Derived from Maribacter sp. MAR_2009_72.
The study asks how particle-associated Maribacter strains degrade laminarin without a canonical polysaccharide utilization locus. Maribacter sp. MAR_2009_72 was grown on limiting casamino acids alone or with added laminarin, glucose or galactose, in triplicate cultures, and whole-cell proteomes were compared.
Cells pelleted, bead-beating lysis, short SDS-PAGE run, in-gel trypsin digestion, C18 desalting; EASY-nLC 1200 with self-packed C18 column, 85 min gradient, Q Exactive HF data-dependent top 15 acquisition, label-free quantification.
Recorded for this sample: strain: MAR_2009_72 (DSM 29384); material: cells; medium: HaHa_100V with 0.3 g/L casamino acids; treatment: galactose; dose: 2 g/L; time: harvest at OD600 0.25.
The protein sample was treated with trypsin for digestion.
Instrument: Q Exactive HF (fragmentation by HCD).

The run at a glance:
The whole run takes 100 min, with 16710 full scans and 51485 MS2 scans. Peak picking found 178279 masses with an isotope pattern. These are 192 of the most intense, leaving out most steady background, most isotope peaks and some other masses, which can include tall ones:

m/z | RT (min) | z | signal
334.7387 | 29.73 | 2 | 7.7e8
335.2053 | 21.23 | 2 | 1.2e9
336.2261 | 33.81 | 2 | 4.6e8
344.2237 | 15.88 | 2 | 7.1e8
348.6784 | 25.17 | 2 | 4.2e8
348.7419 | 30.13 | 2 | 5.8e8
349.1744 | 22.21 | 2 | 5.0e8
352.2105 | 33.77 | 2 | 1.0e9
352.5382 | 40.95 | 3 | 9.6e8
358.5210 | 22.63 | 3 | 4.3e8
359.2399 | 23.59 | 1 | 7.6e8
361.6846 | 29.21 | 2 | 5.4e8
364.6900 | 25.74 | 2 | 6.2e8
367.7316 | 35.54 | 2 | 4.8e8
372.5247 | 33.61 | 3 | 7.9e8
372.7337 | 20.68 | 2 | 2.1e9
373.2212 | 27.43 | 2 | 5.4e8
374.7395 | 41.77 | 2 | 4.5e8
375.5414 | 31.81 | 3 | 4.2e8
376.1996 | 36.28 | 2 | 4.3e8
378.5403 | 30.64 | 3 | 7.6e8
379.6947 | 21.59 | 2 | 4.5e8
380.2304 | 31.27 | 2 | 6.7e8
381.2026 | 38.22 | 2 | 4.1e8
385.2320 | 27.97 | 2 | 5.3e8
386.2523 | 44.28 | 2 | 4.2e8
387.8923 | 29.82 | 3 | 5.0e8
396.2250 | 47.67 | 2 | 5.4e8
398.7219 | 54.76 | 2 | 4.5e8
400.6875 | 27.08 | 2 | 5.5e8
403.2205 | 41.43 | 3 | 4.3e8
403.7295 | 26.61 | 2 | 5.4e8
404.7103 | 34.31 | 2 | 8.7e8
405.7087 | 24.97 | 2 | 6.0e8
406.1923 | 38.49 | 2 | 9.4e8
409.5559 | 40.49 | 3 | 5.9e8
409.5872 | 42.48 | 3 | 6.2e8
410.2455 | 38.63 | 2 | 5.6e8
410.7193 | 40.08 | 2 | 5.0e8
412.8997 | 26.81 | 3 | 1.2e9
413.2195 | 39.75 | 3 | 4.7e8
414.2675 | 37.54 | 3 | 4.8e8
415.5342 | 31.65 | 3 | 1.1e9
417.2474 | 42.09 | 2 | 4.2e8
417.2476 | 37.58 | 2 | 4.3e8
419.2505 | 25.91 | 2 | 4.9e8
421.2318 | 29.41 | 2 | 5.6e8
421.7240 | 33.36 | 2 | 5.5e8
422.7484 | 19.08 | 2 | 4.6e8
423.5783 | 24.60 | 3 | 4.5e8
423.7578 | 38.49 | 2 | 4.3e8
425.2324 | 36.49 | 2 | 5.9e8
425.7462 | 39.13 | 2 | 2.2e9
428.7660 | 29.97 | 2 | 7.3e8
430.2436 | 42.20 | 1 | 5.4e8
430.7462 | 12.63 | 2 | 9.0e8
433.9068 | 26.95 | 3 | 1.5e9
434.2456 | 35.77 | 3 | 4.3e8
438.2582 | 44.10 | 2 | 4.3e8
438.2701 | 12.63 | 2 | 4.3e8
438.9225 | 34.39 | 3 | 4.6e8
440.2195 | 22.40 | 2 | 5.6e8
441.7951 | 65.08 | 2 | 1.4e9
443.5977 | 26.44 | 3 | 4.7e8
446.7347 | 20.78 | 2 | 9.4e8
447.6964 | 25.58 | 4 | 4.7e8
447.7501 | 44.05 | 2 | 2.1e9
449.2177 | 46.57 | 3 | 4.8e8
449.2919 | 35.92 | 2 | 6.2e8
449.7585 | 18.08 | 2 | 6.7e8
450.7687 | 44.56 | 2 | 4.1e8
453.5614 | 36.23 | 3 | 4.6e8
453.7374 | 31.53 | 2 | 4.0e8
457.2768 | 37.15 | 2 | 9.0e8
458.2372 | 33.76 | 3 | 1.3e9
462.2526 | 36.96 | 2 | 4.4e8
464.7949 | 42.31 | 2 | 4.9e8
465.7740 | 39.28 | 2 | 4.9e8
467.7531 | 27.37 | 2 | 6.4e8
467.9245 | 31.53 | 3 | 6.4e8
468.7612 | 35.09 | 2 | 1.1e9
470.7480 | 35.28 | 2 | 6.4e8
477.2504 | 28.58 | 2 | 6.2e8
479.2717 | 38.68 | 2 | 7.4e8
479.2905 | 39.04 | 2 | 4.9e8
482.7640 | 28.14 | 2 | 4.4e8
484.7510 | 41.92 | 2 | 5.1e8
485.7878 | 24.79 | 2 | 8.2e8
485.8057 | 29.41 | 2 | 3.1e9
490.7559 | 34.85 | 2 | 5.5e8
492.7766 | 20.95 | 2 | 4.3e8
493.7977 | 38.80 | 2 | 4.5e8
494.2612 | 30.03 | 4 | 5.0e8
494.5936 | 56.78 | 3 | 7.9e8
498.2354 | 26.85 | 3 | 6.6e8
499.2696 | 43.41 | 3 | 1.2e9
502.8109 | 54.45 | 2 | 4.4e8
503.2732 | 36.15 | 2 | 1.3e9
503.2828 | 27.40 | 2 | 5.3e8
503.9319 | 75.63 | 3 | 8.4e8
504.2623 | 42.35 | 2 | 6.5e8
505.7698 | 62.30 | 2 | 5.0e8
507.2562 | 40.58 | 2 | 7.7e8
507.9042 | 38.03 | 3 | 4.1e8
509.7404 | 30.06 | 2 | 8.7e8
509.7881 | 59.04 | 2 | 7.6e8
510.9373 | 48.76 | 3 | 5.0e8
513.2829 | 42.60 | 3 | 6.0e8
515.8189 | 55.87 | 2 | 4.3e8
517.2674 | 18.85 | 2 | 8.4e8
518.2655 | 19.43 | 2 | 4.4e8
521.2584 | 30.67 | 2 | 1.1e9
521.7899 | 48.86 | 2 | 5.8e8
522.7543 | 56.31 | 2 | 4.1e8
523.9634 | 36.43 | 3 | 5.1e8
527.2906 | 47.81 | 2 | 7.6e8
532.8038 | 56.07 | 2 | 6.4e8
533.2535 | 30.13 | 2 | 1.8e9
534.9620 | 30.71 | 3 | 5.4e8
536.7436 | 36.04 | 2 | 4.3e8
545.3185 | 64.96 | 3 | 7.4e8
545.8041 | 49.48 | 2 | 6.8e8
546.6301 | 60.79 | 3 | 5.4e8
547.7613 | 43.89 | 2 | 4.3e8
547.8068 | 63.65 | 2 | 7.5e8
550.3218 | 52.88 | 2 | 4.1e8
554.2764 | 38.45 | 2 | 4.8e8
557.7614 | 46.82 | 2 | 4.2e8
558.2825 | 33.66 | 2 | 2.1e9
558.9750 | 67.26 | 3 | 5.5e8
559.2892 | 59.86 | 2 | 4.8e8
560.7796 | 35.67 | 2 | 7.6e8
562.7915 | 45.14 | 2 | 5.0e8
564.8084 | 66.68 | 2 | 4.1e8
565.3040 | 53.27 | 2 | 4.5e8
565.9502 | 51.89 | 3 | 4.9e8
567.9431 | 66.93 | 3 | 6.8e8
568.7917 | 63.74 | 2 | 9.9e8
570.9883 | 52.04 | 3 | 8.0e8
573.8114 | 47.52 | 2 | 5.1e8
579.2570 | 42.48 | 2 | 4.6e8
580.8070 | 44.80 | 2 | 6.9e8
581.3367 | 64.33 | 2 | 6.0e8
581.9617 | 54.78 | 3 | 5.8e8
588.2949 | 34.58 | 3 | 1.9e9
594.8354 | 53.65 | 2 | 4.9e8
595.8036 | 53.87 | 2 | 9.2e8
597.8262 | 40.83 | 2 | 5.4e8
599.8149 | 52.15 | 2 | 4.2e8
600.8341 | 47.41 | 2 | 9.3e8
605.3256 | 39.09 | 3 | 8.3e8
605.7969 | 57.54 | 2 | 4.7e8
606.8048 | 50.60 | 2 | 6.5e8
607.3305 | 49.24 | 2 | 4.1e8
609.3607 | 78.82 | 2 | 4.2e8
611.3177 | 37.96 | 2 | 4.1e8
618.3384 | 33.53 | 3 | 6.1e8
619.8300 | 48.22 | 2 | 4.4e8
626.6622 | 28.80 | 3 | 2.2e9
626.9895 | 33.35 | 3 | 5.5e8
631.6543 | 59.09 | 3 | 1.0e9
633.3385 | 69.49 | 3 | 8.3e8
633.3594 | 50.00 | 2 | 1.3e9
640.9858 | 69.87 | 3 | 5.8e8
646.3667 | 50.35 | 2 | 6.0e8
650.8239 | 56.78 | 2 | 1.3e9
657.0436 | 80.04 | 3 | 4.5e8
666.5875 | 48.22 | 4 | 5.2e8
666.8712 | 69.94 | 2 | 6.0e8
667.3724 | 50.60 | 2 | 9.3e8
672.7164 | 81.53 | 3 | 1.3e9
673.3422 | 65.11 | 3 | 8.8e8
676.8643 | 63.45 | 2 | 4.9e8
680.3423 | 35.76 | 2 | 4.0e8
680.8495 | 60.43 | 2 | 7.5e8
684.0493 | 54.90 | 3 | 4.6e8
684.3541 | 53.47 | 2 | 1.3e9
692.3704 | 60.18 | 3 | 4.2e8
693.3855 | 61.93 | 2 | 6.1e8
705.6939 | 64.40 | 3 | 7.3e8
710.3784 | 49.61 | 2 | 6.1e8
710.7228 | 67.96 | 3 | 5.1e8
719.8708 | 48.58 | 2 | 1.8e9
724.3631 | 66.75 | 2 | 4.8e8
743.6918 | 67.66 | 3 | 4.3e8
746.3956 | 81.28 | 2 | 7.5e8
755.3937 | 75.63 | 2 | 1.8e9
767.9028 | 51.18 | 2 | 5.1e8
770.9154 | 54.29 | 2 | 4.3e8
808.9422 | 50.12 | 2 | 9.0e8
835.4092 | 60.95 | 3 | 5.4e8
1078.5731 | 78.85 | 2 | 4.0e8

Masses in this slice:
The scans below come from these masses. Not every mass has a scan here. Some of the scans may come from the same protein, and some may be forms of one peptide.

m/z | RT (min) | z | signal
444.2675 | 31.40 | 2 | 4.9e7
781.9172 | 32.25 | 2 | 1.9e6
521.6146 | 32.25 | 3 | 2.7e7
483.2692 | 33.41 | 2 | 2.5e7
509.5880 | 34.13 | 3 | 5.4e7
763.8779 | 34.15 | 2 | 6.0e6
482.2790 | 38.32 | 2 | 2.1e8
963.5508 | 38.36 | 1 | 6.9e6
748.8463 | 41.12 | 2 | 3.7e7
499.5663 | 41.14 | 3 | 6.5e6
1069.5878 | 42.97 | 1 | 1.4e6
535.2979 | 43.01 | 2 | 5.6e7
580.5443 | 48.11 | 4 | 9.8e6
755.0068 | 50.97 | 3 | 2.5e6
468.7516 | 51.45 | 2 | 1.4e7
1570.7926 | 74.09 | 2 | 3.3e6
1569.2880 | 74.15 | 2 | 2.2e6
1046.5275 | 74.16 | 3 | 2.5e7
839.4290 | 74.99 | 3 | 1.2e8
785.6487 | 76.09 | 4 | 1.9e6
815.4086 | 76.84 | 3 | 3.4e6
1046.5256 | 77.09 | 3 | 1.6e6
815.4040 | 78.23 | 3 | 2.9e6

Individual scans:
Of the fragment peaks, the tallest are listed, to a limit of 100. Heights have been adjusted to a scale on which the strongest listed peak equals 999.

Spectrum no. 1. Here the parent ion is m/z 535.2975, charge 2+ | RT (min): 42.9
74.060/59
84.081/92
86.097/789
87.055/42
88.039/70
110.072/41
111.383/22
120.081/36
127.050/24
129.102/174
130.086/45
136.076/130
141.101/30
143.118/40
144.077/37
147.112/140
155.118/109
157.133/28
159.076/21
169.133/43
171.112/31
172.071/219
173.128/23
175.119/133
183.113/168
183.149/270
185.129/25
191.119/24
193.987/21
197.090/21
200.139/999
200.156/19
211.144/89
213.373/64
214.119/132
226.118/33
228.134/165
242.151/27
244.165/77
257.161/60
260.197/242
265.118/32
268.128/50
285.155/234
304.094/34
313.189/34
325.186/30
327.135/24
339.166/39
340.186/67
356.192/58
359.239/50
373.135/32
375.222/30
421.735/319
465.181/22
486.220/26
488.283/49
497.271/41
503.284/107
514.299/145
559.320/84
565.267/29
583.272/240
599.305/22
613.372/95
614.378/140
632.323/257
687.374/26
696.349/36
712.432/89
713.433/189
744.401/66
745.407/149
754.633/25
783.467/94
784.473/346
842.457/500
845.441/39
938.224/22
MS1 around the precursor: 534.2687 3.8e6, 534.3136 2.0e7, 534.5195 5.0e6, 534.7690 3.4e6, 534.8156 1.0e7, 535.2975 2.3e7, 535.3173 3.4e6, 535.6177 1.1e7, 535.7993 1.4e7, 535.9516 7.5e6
Fragment ions:
147.112 → y1 +K
260.197 → y2 +L
375.222 → y3 +D
503.284 → y5 +GA
632.323 → y6 +E
745.407 → y7 +I
842.457 → y8 +P
421.735 → y8^2+
228.134 → b2 +NL
325.186 → b3 +P
129.102 → y1-H2O
130.086 → y1-NH3
87.055 → a1
200.139 → a2
183.149 → int LP-CO
211.144 → int LP
340.186 → int PIE
373.135 → int EGAD
583.272 → int PIEGAD
84.081 → imm. K-NH3
86.097 → imm. L/I
88.039 → imm. D
Best match: NLPIEGADLK
Probability correct: 0.99
Apparently also in the isolation window: VNVYGGGITGQAEAIR, 3+, precursor 535.62. Ions: y1 175.119, b2 214.119, y3 359.239, y4 488.283, y5 559.320, y6 687.374, y7 744.401, y8 845.441

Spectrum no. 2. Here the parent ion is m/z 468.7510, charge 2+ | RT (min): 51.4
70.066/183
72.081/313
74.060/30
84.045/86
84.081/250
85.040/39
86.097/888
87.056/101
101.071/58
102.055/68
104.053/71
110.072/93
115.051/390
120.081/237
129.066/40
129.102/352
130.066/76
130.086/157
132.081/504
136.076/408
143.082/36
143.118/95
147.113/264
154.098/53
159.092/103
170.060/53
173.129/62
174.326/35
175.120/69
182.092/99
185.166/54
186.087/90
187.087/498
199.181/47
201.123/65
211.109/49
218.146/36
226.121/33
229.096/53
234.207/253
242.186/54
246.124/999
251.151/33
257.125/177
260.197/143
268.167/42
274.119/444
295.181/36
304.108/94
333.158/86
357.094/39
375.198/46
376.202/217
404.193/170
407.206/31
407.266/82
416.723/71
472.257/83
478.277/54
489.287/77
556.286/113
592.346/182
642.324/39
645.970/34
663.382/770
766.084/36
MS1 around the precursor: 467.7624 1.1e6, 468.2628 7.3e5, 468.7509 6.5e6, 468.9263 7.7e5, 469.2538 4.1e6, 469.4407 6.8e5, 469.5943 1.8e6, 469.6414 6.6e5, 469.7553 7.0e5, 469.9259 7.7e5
Fragment ions:
147.113 → y1 +K
260.197 → y2 +L
407.266 → y3 +F
592.346 → y5 +AN
663.382 → y6 +A
274.119 → b2 +SW
129.102 → y1-H2O
130.086 → y1-NH3
242.186 → y2-H2O
416.723 → y7-NH3^2+
246.124 → a2
143.082 → int AA
186.087 → int AN
257.125 → int AAN
333.158 → int ANF
404.193 → int AANF
84.081 → imm. K-NH3
86.097 → imm. L/I
87.056 → imm. N
120.081 → imm. F
159.092 → imm. W
Best match: SWAANFLK
Probability correct: 0.75
From: Iron complex transport system substrate-binding protein (SAMN05192545_1071, A0ABY0U8P7, Maribacter dokdonensis), if the peptide is right

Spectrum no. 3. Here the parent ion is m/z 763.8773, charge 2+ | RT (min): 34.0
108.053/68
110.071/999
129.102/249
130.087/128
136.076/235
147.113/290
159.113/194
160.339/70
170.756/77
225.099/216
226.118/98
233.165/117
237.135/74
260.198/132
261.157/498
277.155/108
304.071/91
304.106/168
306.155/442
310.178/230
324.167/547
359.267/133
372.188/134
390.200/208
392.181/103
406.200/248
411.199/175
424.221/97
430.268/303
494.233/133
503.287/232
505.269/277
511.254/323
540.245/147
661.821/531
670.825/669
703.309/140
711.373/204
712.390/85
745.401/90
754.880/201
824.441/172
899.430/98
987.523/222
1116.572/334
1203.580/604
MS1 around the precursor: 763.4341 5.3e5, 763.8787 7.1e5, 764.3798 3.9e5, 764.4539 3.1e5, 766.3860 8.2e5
Fragment ions:
147.113 → y1 +K
310.178 → y2 +Y
424.221 → y3 +N
511.254 → y4 +S
711.373 → y6 +TV
824.441 → y7 +L
987.523 → y8 +Y
1116.572 → y9 +E
1203.580 → y10 +S
670.825 → y11^2+ +H
324.167 → b3 +SVH
411.199 → b4 +S
540.245 → b5 +E
703.309 → b6 +Y
129.102 → y1-H2O
130.087 → y1-NH3
494.233 → y4-NH3
661.821 → y11-H2O^2+
306.155 → b3-H2O
899.430 → b8-H2O
159.113 → a2
754.880 → parent-H2O^2+
225.099 → int HS
237.135 → int VH
277.155 → int YL
406.200 → int EYL
110.071 → imm. H
136.076 → imm. Y
Best match: SVHSEYLTVSNYK
Probability correct: 0.99

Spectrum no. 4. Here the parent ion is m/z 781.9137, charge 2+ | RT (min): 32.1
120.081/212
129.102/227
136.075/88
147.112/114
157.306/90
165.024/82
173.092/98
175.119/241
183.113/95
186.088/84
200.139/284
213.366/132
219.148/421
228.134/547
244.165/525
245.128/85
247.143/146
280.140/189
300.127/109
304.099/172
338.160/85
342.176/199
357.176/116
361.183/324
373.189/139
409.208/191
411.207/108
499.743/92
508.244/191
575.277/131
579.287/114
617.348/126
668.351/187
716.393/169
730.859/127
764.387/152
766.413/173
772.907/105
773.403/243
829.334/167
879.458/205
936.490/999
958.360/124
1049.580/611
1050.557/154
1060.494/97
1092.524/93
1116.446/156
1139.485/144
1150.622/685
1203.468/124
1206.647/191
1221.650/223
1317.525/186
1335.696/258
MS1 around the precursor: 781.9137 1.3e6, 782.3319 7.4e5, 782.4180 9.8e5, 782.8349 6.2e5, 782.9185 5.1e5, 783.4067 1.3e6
Fragment ions:
175.119 → y1 +R
361.183 → y3 +GE
716.393 → y6 +NLK
879.458 → y7 +Y
936.490 → y8 +G
1049.580 → y9 +L
1150.622 → y10 +T
1221.650 → y11 +A
1335.696 → y12 +N
668.351 → y12^2+
228.134 → b2 +LN
342.176 → b3 +N
200.139 → a2
772.907 → parent-H2O^2+
773.403 → parent-NH3^2+
173.092 → int AT
186.088 → int NA
300.127 → int NNA
136.075 → imm. Y
Best match: LNNATLGYNLKGER
Probability correct: 0.90

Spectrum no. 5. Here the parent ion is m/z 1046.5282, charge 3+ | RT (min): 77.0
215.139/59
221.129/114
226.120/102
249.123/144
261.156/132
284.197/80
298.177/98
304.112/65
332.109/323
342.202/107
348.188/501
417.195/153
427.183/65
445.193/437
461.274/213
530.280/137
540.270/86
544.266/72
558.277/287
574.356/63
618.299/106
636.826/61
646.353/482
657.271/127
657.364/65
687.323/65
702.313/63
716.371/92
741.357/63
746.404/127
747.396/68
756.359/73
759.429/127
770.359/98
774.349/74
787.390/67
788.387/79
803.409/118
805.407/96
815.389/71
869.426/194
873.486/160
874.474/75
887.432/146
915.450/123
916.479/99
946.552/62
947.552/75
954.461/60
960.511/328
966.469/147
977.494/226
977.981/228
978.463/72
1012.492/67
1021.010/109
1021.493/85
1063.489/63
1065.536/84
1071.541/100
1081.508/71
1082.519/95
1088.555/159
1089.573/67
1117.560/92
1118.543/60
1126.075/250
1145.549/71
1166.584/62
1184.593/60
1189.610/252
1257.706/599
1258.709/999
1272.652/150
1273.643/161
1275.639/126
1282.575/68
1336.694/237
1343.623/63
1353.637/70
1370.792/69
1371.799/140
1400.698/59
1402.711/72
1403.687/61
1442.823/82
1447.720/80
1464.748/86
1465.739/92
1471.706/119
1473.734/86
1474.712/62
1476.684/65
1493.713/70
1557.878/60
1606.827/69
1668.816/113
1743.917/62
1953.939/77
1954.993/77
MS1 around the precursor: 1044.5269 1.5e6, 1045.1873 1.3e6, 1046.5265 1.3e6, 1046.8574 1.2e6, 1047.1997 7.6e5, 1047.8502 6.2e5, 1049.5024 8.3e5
Fragment ions:
261.156 → y2 +NK
348.188 → y3 +S
461.274 → y4 +I
646.353 → y6 +GQ
759.429 → y7 +I
873.486 → y8 +N
960.511 → y9 +S
1088.555 → y10 +Q
1189.610 → y11 +T
1336.694 → y12 +F
1464.748 → y13 +Q
1668.816 → y15 +GF
1953.939 → y18 +PST
977.494 → y18^2+
1021.010 → y19^2+ +S
1126.075 → y21^2+ +PL
332.109 → b3 +TDD
445.193 → b4 +L
558.277 → b5 +I
887.432 → b8 +VTE
1184.593 → b11 +PLS
1071.541 → y10-NH3
1447.720 → y13-NH3
1012.492 → y19-NH3^2+
1117.560 → y21-NH3^2+
427.183 → b4-H2O
540.270 → b5-H2O
869.426 → b8-H2O
966.469 → b9-H2O
1166.584 → b11-H2O
304.112 → a3
530.280 → a5
221.129 → int FT-CO
249.123 → int FT
298.177 → int PLS
342.202 → int DLI
1465.739 → y13 iso1
Best match: TDDLIVTEPLSPSTGFQFTQSNIGQISNK
Probability correct: 0.99

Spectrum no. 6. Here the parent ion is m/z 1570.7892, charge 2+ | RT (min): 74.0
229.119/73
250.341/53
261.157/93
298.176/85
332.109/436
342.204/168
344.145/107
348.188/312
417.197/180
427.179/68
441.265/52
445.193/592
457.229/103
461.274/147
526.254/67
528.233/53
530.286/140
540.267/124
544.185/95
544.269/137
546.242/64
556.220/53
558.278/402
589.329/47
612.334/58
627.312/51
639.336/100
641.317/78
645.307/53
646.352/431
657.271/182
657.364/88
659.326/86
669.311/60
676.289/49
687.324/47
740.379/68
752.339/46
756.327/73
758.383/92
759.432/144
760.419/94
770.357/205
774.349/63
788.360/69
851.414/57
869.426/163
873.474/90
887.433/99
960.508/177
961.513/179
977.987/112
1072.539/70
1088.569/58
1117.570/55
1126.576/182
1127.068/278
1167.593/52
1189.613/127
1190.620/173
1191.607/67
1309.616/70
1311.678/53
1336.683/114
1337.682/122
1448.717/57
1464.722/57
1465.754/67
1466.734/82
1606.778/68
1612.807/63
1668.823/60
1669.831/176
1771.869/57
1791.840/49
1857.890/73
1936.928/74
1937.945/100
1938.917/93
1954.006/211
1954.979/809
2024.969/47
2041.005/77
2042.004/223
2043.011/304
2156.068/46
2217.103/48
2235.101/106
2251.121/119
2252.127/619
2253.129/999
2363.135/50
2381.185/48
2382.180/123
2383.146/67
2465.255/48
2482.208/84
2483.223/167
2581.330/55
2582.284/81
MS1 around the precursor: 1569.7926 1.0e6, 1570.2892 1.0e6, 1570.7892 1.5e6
Fragment ions:
261.157 → y2 +NK
348.188 → y3 +S
461.274 → y4 +I
589.329 → y5 +Q
646.352 → y6 +G
759.432 → y7 +I
873.474 → y8 +N
960.508 → y9 +S
1088.569 → y10 +Q
1189.613 → y11 +T
1336.683 → y12 +F
1465.754 → y13 +Q[Deamidated]
1612.807 → y14 +F
1669.831 → y15 +G
1857.890 → y17 +ST
1954.979 → y18 +P
977.987 → y18^2+
2042.004 → y19 +S
2252.127 → y21 +PL
1126.576 → y21^2+
2381.185 → y22 +E
2482.208 → y23 +T
332.109 → b3 +TDD
445.193 → b4 +L
558.278 → b5 +I
758.383 → b7 +VT
887.433 → b8 +E
1448.717 → y13-NH3
1936.928 → y18-H2O
1937.945 → y18-NH3
2024.969 → y19-NH3
2235.101 → y21-NH3
1117.570 → y21-H2O^2+
427.179 → b4-H2O
540.267 → b5-H2O
639.336 → b6-H2O
740.379 → b7-H2O
869.426 → b8-H2O
2363.135 → b22-NH3
417.197 → a4
530.286 → a5
229.119 → int DL
298.176 → int PLS
342.204 → int DLI
344.145 → int DDL
457.229 → int DDLI
961.513 → y9 iso1
1190.620 → y11 iso1
1337.682 → y12 iso1
2043.011 → y19 iso1
2253.129 → y21 iso1
2382.180 → y22 iso1
2483.223 → y23 iso1
Best match: TDDLIVTEPLSPSTGFQ[Deamidated]FTQSNIGQISNK at M+2
Probability correct: 0.90

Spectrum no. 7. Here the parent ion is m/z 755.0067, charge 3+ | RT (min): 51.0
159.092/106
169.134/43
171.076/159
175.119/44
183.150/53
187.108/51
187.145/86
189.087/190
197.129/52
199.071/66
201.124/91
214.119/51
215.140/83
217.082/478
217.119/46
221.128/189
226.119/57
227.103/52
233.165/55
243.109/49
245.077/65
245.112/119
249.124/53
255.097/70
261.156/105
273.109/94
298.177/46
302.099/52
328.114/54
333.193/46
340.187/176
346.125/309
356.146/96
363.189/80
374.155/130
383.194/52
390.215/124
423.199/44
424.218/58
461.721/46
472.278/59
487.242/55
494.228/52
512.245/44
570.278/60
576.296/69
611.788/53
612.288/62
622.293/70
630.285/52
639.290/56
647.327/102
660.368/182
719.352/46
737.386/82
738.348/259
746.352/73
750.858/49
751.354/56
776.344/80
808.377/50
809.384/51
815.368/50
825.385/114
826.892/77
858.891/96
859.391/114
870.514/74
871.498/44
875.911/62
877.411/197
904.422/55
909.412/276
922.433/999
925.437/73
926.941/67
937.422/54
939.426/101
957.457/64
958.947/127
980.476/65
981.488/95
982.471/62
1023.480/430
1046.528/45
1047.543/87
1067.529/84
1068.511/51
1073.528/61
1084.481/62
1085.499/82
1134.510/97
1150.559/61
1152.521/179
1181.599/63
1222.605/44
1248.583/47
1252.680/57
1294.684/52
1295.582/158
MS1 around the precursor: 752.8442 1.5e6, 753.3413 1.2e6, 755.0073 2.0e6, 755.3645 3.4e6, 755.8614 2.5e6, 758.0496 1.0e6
Fragment ions:
333.193 → y2 +WK
390.215 → y3 +G
576.296 → y4 +W
647.327 → y5 +A
939.426 → y7 +YE
1067.529 → y8 +K
750.858 → y12^2+
815.368 → y13^2+ +E
858.891 → y14^2+ +S
909.412 → y15^2+ +T
958.947 → y16^2+ +V
1023.480 → y17^2+ +E
217.082 → b2 +TD
346.125 → b3 +E
826.892 → y14-CH4SO^2+
877.411 → y15-CH4SO^2+
199.071 → b2-H2O
328.114 → b3-H2O
189.087 → a2
159.092 → imm. W
751.354 → y12^2+ iso1
859.391 → y14^2+ iso1
Best match: TDEVTSENTAM[Oxidation]KYEAWGWK at M+1
Probability correct: 0.99

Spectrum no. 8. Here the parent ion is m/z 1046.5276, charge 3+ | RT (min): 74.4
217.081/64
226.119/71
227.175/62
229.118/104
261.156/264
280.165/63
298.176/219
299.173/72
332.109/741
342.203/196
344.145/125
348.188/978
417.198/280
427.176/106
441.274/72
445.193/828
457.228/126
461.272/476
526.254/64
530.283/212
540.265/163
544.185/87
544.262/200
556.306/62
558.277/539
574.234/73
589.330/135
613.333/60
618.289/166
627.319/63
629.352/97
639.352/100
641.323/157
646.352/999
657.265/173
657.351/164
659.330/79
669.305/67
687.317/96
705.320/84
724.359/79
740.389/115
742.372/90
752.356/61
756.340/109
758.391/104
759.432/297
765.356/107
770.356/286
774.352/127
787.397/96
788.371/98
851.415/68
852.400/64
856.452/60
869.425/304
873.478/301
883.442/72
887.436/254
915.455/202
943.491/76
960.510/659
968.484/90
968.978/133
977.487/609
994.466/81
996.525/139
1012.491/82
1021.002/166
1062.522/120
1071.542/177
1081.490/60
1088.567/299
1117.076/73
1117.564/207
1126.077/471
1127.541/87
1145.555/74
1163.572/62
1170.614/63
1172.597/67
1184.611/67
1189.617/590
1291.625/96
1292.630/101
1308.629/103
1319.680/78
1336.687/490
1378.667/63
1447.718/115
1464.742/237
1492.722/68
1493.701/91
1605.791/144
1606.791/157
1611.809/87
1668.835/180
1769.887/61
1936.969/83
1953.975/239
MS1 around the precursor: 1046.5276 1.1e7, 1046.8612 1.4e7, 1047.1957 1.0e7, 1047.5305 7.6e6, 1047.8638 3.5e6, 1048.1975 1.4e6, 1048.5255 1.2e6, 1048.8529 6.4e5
Same precursor as scan 5, but 3 min earlier. Shared peaks include scan 5's y11, y12, y13, y15, y18, y18^2+, y19^2+ and y21^2+.
Fragment ions:
261.156 → y2 +NK
348.188 → y3 +S
461.272 → y4 +I
589.330 → y5 +Q
646.352 → y6 +G
759.432 → y7 +I
873.478 → y8 +N
960.510 → y9 +S
1088.567 → y10 +Q
1189.617 → y11 +T
1336.687 → y12 +F
1464.742 → y13 +Q
1611.809 → y14 +F
1668.835 → y15 +G
1769.887 → y16 +T
1953.975 → y18 +PS
977.487 → y18^2+
1021.002 → y19^2+ +S
1126.077 → y21^2+ +PL
217.081 → b2 +TD
332.109 → b3 +D
445.193 → b4 +L
558.277 → b5 +I
657.351 → b6 +V
758.391 → b7 +T
887.436 → b8 +E
1184.611 → b11 +PLS
856.452 → y8-NH3
943.491 → y9-NH3
1071.542 → y10-NH3
1172.597 → y11-NH3
1447.718 → y13-NH3
724.359 → y13-NH3^2+
968.484 → y18-H2O^2+
968.978 → y18-NH3^2+
1012.491 → y19-NH3^2+
1117.076 → y21-H2O^2+
1117.564 → y21-NH3^2+
540.265 → b5-H2O
740.389 → b7-H2O
869.425 → b8-H2O
417.198 → a4
530.283 → a5
629.352 → a6
227.175 → int LI
229.118 → int DL
280.165 → int PLS-H2O
298.176 → int PLS
299.173 → int IGQ
342.203 → int DLI
344.145 → int DDL
441.274 → int DLIV
457.228 → int DDLI
618.289 → int PSTGFQ
Best match: TDDLIVTEPLSPSTGFQFTQSNIGQISNK
Probability correct: 0.99

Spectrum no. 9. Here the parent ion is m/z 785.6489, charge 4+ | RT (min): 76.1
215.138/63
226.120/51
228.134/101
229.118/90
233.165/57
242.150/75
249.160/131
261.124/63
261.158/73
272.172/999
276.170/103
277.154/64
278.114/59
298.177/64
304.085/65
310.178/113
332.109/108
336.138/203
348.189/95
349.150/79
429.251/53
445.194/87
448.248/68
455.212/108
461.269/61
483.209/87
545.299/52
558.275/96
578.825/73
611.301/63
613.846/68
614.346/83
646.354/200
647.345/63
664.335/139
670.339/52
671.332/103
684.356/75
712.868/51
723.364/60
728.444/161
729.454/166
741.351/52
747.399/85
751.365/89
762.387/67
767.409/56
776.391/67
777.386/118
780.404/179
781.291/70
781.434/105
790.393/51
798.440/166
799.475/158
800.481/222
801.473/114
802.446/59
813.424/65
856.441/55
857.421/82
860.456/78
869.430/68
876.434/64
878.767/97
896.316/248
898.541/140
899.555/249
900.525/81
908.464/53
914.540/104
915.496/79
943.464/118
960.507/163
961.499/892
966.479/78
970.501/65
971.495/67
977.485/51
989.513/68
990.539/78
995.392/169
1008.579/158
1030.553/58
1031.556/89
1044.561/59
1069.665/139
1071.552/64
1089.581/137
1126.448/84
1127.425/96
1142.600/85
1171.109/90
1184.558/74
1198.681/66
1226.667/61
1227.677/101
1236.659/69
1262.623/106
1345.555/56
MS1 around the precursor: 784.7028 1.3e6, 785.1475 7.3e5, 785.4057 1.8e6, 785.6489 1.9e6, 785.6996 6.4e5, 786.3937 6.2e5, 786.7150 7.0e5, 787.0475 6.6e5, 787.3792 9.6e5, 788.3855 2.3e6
Fragment ions:
261.158 → y2 +NK
348.189 → y3 +S
461.269 → y4 +I
646.354 → y6 +GQ
960.507 → y9 +SNI
977.485 → y18^2+
332.109 → b3 +TDD
445.194 → b4 +L
558.275 → b5 +I
856.441 → y8-NH3
1071.552 → y10-NH3
876.434 → y16-H2O^2+
869.430 → b8-H2O
966.479 → b9-H2O
Best match: TDDLIVTEPLSPSTGFQFTQSNIGQISNK at M+2
Probability correct: 0.90

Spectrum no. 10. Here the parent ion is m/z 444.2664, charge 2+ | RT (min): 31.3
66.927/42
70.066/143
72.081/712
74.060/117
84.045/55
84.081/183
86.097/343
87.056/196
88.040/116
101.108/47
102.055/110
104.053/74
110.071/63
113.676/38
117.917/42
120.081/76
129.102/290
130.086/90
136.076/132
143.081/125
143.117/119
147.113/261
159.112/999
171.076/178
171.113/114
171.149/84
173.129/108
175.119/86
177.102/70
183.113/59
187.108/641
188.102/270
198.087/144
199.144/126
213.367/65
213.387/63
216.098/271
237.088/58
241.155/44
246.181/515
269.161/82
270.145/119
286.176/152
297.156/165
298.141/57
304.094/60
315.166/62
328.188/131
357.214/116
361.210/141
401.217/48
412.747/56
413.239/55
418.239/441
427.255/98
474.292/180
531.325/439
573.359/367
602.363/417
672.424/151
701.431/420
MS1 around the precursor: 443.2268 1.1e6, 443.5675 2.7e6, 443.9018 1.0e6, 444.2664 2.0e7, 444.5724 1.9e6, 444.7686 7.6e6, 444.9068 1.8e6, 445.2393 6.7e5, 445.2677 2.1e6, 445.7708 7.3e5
Fragment ions:
147.113 → y1 +K
246.181 → y2 +V
361.210 → y3 +D
474.292 → y4 +I
573.359 → y5 +V
672.424 → y6 +V
216.098 → b2 +NT
315.166 → b3 +V
129.102 → y1-H2O
130.086 → y1-NH3
198.087 → b2-H2O
297.156 → b3-H2O
298.141 → b3-NH3
87.056 → a1
188.102 → a2
328.188 → int VID
427.255 → int VVID
72.081 → imm. V
74.060 → imm. T
84.081 → imm. K-NH3
86.097 → imm. L/I
88.040 → imm. D
101.108 → imm. K
Best match: NTVVIDVK
Probability correct: 0.90

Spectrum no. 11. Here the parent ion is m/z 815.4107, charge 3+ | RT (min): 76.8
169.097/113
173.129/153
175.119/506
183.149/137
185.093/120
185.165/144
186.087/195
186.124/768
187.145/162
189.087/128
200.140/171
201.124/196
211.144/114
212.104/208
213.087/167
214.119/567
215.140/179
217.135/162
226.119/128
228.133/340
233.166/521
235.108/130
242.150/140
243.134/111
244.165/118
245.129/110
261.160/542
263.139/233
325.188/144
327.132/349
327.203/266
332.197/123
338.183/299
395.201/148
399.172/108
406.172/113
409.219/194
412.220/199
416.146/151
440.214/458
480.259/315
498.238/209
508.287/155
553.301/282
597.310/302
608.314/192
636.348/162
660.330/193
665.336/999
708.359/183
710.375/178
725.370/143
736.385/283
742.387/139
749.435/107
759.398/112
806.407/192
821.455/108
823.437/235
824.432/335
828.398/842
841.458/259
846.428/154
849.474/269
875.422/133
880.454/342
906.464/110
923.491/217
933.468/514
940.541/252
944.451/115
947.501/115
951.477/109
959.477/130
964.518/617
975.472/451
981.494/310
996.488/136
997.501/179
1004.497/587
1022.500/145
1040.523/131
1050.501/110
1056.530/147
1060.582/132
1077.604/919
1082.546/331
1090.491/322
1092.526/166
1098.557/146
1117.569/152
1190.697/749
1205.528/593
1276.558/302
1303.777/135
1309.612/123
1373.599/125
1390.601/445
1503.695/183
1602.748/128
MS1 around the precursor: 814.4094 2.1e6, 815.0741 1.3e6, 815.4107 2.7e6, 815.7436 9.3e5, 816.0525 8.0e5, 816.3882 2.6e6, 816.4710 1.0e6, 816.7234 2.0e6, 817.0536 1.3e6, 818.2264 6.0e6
Fragment ions:
175.119 → y1 +R
660.330 → y5
759.398 → y6 +V
846.428 → y7 +S
933.468 → y8 +S
1004.497 → y9 +A
1117.569 → y10 +I
1092.526 → y21^2+
261.160 → b2 +LF
332.197 → b3 +A
806.407 → b8
1040.523 → b10 +SF
742.387 → y6-NH3
875.422 → b9-H2O
1022.500 → b10-H2O
1309.612 → b13-H2O
233.166 → a2
Best match: LFAQSSTASFEASIASSVEDLQR
Probability correct: 0.90
Apparently also in the isolation window: NVINGPFVVINADDFYGQAAYR, 3+, precursor 815.07. Ions: b2 214.119, b3 327.203, y2 338.183, y3 409.219, y4 480.259, y5 608.314, y6 665.336, y7 828.398, b8 841.458, y8 975.472, y9 1090.491, y10 1205.528, y11 1276.558, y12 1390.601, y13 1503.695, y14 1602.748

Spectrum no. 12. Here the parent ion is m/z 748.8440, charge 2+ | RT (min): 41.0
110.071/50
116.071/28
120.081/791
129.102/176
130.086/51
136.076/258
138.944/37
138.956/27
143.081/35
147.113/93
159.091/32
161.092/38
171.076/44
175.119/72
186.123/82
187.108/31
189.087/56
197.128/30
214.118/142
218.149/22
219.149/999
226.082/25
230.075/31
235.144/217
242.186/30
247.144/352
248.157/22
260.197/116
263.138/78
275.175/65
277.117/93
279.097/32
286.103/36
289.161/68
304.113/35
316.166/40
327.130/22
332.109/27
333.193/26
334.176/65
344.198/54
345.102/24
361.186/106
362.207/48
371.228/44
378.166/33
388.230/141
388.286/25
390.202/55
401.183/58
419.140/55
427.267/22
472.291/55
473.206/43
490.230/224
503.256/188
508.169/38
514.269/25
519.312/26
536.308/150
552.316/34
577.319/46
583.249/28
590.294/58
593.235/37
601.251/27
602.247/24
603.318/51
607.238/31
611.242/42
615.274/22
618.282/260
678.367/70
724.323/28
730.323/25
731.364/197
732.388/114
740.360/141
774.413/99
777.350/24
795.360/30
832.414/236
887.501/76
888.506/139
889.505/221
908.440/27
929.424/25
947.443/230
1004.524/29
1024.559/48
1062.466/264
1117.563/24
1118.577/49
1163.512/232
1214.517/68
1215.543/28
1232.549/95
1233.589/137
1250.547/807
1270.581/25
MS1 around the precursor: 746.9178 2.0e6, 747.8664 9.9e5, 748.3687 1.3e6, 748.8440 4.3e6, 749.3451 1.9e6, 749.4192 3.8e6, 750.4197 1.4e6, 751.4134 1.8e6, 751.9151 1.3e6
Fragment ions:
175.119 → y1 +R
289.161 → y2 +N
388.230 → y3 +V
503.256 → y4 +D
618.282 → y5 +D
731.364 → y6 +I
832.414 → y7 +T
947.443 → y8 +D
1062.466 → y9 +D
1163.512 → y10 +T
1250.547 → y11 +S
247.144 → b2 +FV
334.176 → b3 +S
601.251 → y5-NH3
929.424 → y8-H2O
1232.549 → y11-H2O
316.166 → b3-H2O
219.149 → a2
161.092 → int ST-CO
171.076 → int ST-H2O
186.123 → int VN-CO
187.108 → int VS
189.087 → int ST
214.118 → int VN
286.103 → int STD-H2O
304.113 → int STD
332.109 → int TDD
419.140 → int STDD
120.081 → imm. F
Best match: FVSTDDTIDDVNR
Probability correct: 0.99

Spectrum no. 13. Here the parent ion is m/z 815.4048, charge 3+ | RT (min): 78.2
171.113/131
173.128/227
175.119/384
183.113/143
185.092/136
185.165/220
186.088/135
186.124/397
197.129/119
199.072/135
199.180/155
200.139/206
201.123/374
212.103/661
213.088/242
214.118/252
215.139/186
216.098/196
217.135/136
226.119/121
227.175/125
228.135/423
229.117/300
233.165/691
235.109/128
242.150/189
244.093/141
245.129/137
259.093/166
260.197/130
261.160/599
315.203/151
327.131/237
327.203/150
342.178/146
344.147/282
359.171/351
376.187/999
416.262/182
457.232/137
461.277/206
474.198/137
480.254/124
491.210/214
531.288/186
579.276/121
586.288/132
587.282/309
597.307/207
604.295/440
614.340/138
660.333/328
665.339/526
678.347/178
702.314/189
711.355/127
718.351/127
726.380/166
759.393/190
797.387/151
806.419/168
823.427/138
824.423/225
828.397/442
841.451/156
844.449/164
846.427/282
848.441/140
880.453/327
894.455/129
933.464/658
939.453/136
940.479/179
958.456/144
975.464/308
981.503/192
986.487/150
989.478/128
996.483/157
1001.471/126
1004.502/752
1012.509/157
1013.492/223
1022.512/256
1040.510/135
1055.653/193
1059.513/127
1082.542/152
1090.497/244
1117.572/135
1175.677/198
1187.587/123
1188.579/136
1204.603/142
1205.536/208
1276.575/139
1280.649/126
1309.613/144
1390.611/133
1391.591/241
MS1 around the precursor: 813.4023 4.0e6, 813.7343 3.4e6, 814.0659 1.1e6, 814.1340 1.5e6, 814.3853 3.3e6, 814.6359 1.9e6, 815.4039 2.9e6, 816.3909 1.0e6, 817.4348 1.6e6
Same precursor as scan 11. Recurring here: scan 11's b10, y1, y5, y6, y7, y8, y9 and y10.
Fragment ions:
175.119 → y1 +R
416.262 → y3 +LQ
531.288 → y4 +D
660.333 → y5 +E
759.393 → y6 +V
846.427 → y7 +S
933.464 → y8 +S
1004.502 → y9 +A
1117.572 → y10 +I
1204.603 → y11 +S
261.160 → b2 +LF
806.419 → b8
1040.510 → b10 +SF
986.487 → y9-H2O
1187.587 → y11-NH3
718.351 → b7-NH3
1022.512 → b10-H2O
1309.613 → b13-H2O
233.165 → a2
1012.509 → a10
344.147 → int VED
457.232 → int VEDL
Best match: LFAQSSTASFEASIASSVEDLQR
Probability correct: 0.99
Apparently also in the isolation window: STINDWNIDASFTTGGNLQTYK, 3+, precursor 816.05. Ions: y7 823.427, y8 880.453, y9 981.503, y10 1082.542

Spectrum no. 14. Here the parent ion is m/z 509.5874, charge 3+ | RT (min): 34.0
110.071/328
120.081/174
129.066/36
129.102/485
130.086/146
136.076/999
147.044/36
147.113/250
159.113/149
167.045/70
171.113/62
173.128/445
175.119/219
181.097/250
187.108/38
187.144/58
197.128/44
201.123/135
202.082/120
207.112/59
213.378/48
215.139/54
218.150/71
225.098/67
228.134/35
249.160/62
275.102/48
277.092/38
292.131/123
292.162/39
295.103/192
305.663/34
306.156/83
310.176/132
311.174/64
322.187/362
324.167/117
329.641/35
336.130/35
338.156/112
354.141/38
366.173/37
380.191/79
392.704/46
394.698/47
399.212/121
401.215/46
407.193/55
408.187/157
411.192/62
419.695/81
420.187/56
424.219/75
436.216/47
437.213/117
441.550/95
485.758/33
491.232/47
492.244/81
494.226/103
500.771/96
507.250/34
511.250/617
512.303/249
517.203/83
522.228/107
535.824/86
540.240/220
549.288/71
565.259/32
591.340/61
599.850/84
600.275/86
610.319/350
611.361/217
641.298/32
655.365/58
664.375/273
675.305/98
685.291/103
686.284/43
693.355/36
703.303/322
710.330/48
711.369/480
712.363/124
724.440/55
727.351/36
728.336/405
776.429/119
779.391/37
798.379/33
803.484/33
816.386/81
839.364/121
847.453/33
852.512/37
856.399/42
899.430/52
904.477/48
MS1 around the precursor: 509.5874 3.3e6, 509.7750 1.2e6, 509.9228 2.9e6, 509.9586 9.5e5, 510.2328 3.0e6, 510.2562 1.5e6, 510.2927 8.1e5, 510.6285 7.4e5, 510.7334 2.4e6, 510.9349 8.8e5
Same neutral mass as scan 3, at another charge and at about the same time. The peaks in common include scan 3's b3, b5, b6, y1, y2, y3, y4 and y6.
Fragment ions:
147.113 → y1 +K
310.176 → y2 +Y
424.219 → y3 +N
511.250 → y4 +S
610.319 → y5 +V
305.663 → y5^2+
711.369 → y6 +T
187.108 → b2 +SV
324.167 → b3 +H
540.240 → b5 +SE
703.303 → b6 +Y
816.386 → b7 +L
129.102 → y1-H2O
130.086 → y1-NH3
407.193 → y3-NH3
494.226 → y4-NH3
693.355 → y6-H2O
306.156 → b3-H2O
522.228 → b5-H2O
685.291 → b6-H2O
798.379 → b7-H2O
899.430 → b8-H2O
159.113 → a2
675.305 → a6
173.128 → int TV-CO
187.144 → int LT-CO
197.128 → int LT-H2O
201.123 → int TV
202.082 → int SN
215.139 → int LT
225.098 → int HS
336.130 → int HSE-H2O
354.141 → int HSE
517.203 → int HSEY
110.071 → imm. H
136.076 → imm. Y
Best match: SVHSEYLTVSNYK
Probability correct: 0.99

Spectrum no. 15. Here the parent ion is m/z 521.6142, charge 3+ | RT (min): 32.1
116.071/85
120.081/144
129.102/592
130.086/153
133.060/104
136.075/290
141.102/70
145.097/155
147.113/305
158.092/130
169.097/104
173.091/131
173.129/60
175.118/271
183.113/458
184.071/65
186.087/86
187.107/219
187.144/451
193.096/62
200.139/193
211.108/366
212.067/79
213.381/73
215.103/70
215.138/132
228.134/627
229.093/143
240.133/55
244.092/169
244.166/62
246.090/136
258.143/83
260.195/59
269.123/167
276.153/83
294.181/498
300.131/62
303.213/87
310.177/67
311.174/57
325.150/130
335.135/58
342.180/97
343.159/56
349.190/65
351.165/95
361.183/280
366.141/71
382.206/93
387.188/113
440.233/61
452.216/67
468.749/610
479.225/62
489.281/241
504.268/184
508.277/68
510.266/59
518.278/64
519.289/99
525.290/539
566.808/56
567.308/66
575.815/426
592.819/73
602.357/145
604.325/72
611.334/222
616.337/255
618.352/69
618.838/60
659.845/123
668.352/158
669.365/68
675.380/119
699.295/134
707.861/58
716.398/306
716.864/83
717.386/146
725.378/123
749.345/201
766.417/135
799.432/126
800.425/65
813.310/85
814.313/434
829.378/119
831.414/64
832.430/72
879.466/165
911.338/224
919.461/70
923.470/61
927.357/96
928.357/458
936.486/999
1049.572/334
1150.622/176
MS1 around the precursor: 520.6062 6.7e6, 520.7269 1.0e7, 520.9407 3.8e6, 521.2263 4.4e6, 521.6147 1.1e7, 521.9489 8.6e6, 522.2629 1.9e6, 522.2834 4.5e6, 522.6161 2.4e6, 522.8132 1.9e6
The same neutral mass as scan 4, at another charge and at about the same time. Shared peaks include that scan's y1, y3, y6, y7, y8, y9, y10 and y12^2+.
Fragment ions:
175.118 → y1 +R
361.183 → y3 +GE
489.281 → y4 +K
602.357 → y5 +L
716.398 → y6 +N
879.466 → y7 +Y
440.233 → y7^2+
936.486 → y8 +G
468.749 → y8^2+
1049.572 → y9 +L
525.290 → y9^2+
1150.622 → y10 +T
575.815 → y10^2+
611.334 → y11^2+ +A
668.352 → y12^2+ +N
725.378 → y13^2+ +N
228.134 → b2 +LN
342.180 → b3 +N
158.092 → y1-NH3
919.461 → y8-NH3
566.808 → y10-H2O^2+
567.308 → y10-NH3^2+
659.845 → y12-NH3^2+
716.864 → y13-NH3^2+
211.108 → b2-NH3
325.150 → b3-NH3
592.819 → b11-H2O^2+
200.139 → a2
145.097 → int AT-CO
173.091 → int AT
186.087 → int NA
187.144 → int TL-CO
215.138 → int TL
229.093 → int NN
300.131 → int NNA
335.135 → int GYN
519.289 → int YNLK
136.075 → imm. Y
Best match: LNNATLGYNLKGER
Probability correct: 0.99

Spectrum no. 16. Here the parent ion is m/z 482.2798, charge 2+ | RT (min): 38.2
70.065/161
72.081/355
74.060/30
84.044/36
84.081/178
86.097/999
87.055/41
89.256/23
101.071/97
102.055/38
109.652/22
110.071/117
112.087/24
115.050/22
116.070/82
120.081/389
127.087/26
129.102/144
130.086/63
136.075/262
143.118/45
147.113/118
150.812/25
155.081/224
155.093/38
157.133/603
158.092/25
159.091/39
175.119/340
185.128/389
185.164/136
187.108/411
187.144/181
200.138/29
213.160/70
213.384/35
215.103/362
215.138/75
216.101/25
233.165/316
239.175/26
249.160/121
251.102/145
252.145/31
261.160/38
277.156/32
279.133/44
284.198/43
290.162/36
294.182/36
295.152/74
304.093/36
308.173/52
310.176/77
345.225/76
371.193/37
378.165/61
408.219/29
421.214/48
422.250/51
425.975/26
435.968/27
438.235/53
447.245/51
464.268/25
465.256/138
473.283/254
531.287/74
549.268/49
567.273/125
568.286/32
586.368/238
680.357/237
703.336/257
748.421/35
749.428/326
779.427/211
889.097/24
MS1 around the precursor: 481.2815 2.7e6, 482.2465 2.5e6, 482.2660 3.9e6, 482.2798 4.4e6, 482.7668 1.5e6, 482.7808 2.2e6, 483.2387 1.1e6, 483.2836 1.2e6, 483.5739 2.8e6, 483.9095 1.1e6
Fragment ions:
147.113 → y1 +K
310.176 → y2 +Y
438.235 → y3 +Q
567.273 → y4 +E
680.357 → y5 +L
779.427 → y6 +V
185.128 → b2 +AL
284.198 → b3 +V
129.102 → y1-H2O
130.086 → y1-NH3
549.268 → y4-H2O
157.133 → a2
371.193 → int LEQ
72.081 → imm. V
84.044 → imm. E-H2O
84.081 → imm. K-NH3
86.097 → imm. L/I
101.071 → imm. Q
102.055 → imm. E
136.075 → imm. Y
Best match: ALVLEQYK
Probability correct: 0.99

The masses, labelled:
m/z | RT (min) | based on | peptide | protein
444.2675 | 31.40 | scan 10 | NTVVIDVK | -
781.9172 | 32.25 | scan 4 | LNNATLGYNLKGER | -
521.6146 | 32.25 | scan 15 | LNNATLGYNLKGER | -
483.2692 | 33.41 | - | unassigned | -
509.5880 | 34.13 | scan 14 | SVHSEYLTVSNYK | -
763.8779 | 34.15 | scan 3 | SVHSEYLTVSNYK | -
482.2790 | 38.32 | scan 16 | ALVLEQYK | -
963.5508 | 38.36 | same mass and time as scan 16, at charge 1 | ALVLEQYK | -
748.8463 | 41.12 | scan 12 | FVSTDDTIDDVNR | -
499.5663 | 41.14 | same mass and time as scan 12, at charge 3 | FVSTDDTIDDVNR | -
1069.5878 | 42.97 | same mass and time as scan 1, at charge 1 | NLPIEGADLK | -
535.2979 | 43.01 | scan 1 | NLPIEGADLK | -
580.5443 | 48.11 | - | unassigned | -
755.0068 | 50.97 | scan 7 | TDEVTSENTAM[Oxidation]KYEAWGWK at M+1 | -
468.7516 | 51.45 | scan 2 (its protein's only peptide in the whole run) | SWAANFLK (uncertain) | Iron complex transport system substrate-binding protein (A0ABY0U8P7), if the peptide is right (rests on one peptide)
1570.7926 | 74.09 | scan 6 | TDDLIVTEPLSPSTGFQ[Deamidated]FTQSNIGQISNK at M+2 | -
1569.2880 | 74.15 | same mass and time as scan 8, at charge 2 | TDDLIVTEPLSPSTGFQFTQSNIGQISNK | -
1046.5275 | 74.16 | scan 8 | TDDLIVTEPLSPSTGFQFTQSNIGQISNK | -
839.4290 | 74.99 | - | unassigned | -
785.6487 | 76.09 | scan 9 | TDDLIVTEPLSPSTGFQFTQSNIGQISNK at M+2 | -
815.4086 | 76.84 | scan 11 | LFAQSSTASFEASIASSVEDLQR | -
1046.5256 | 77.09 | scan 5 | TDDLIVTEPLSPSTGFQFTQSNIGQISNK | -
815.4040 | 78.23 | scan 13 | LFAQSSTASFEASIASSVEDLQR | -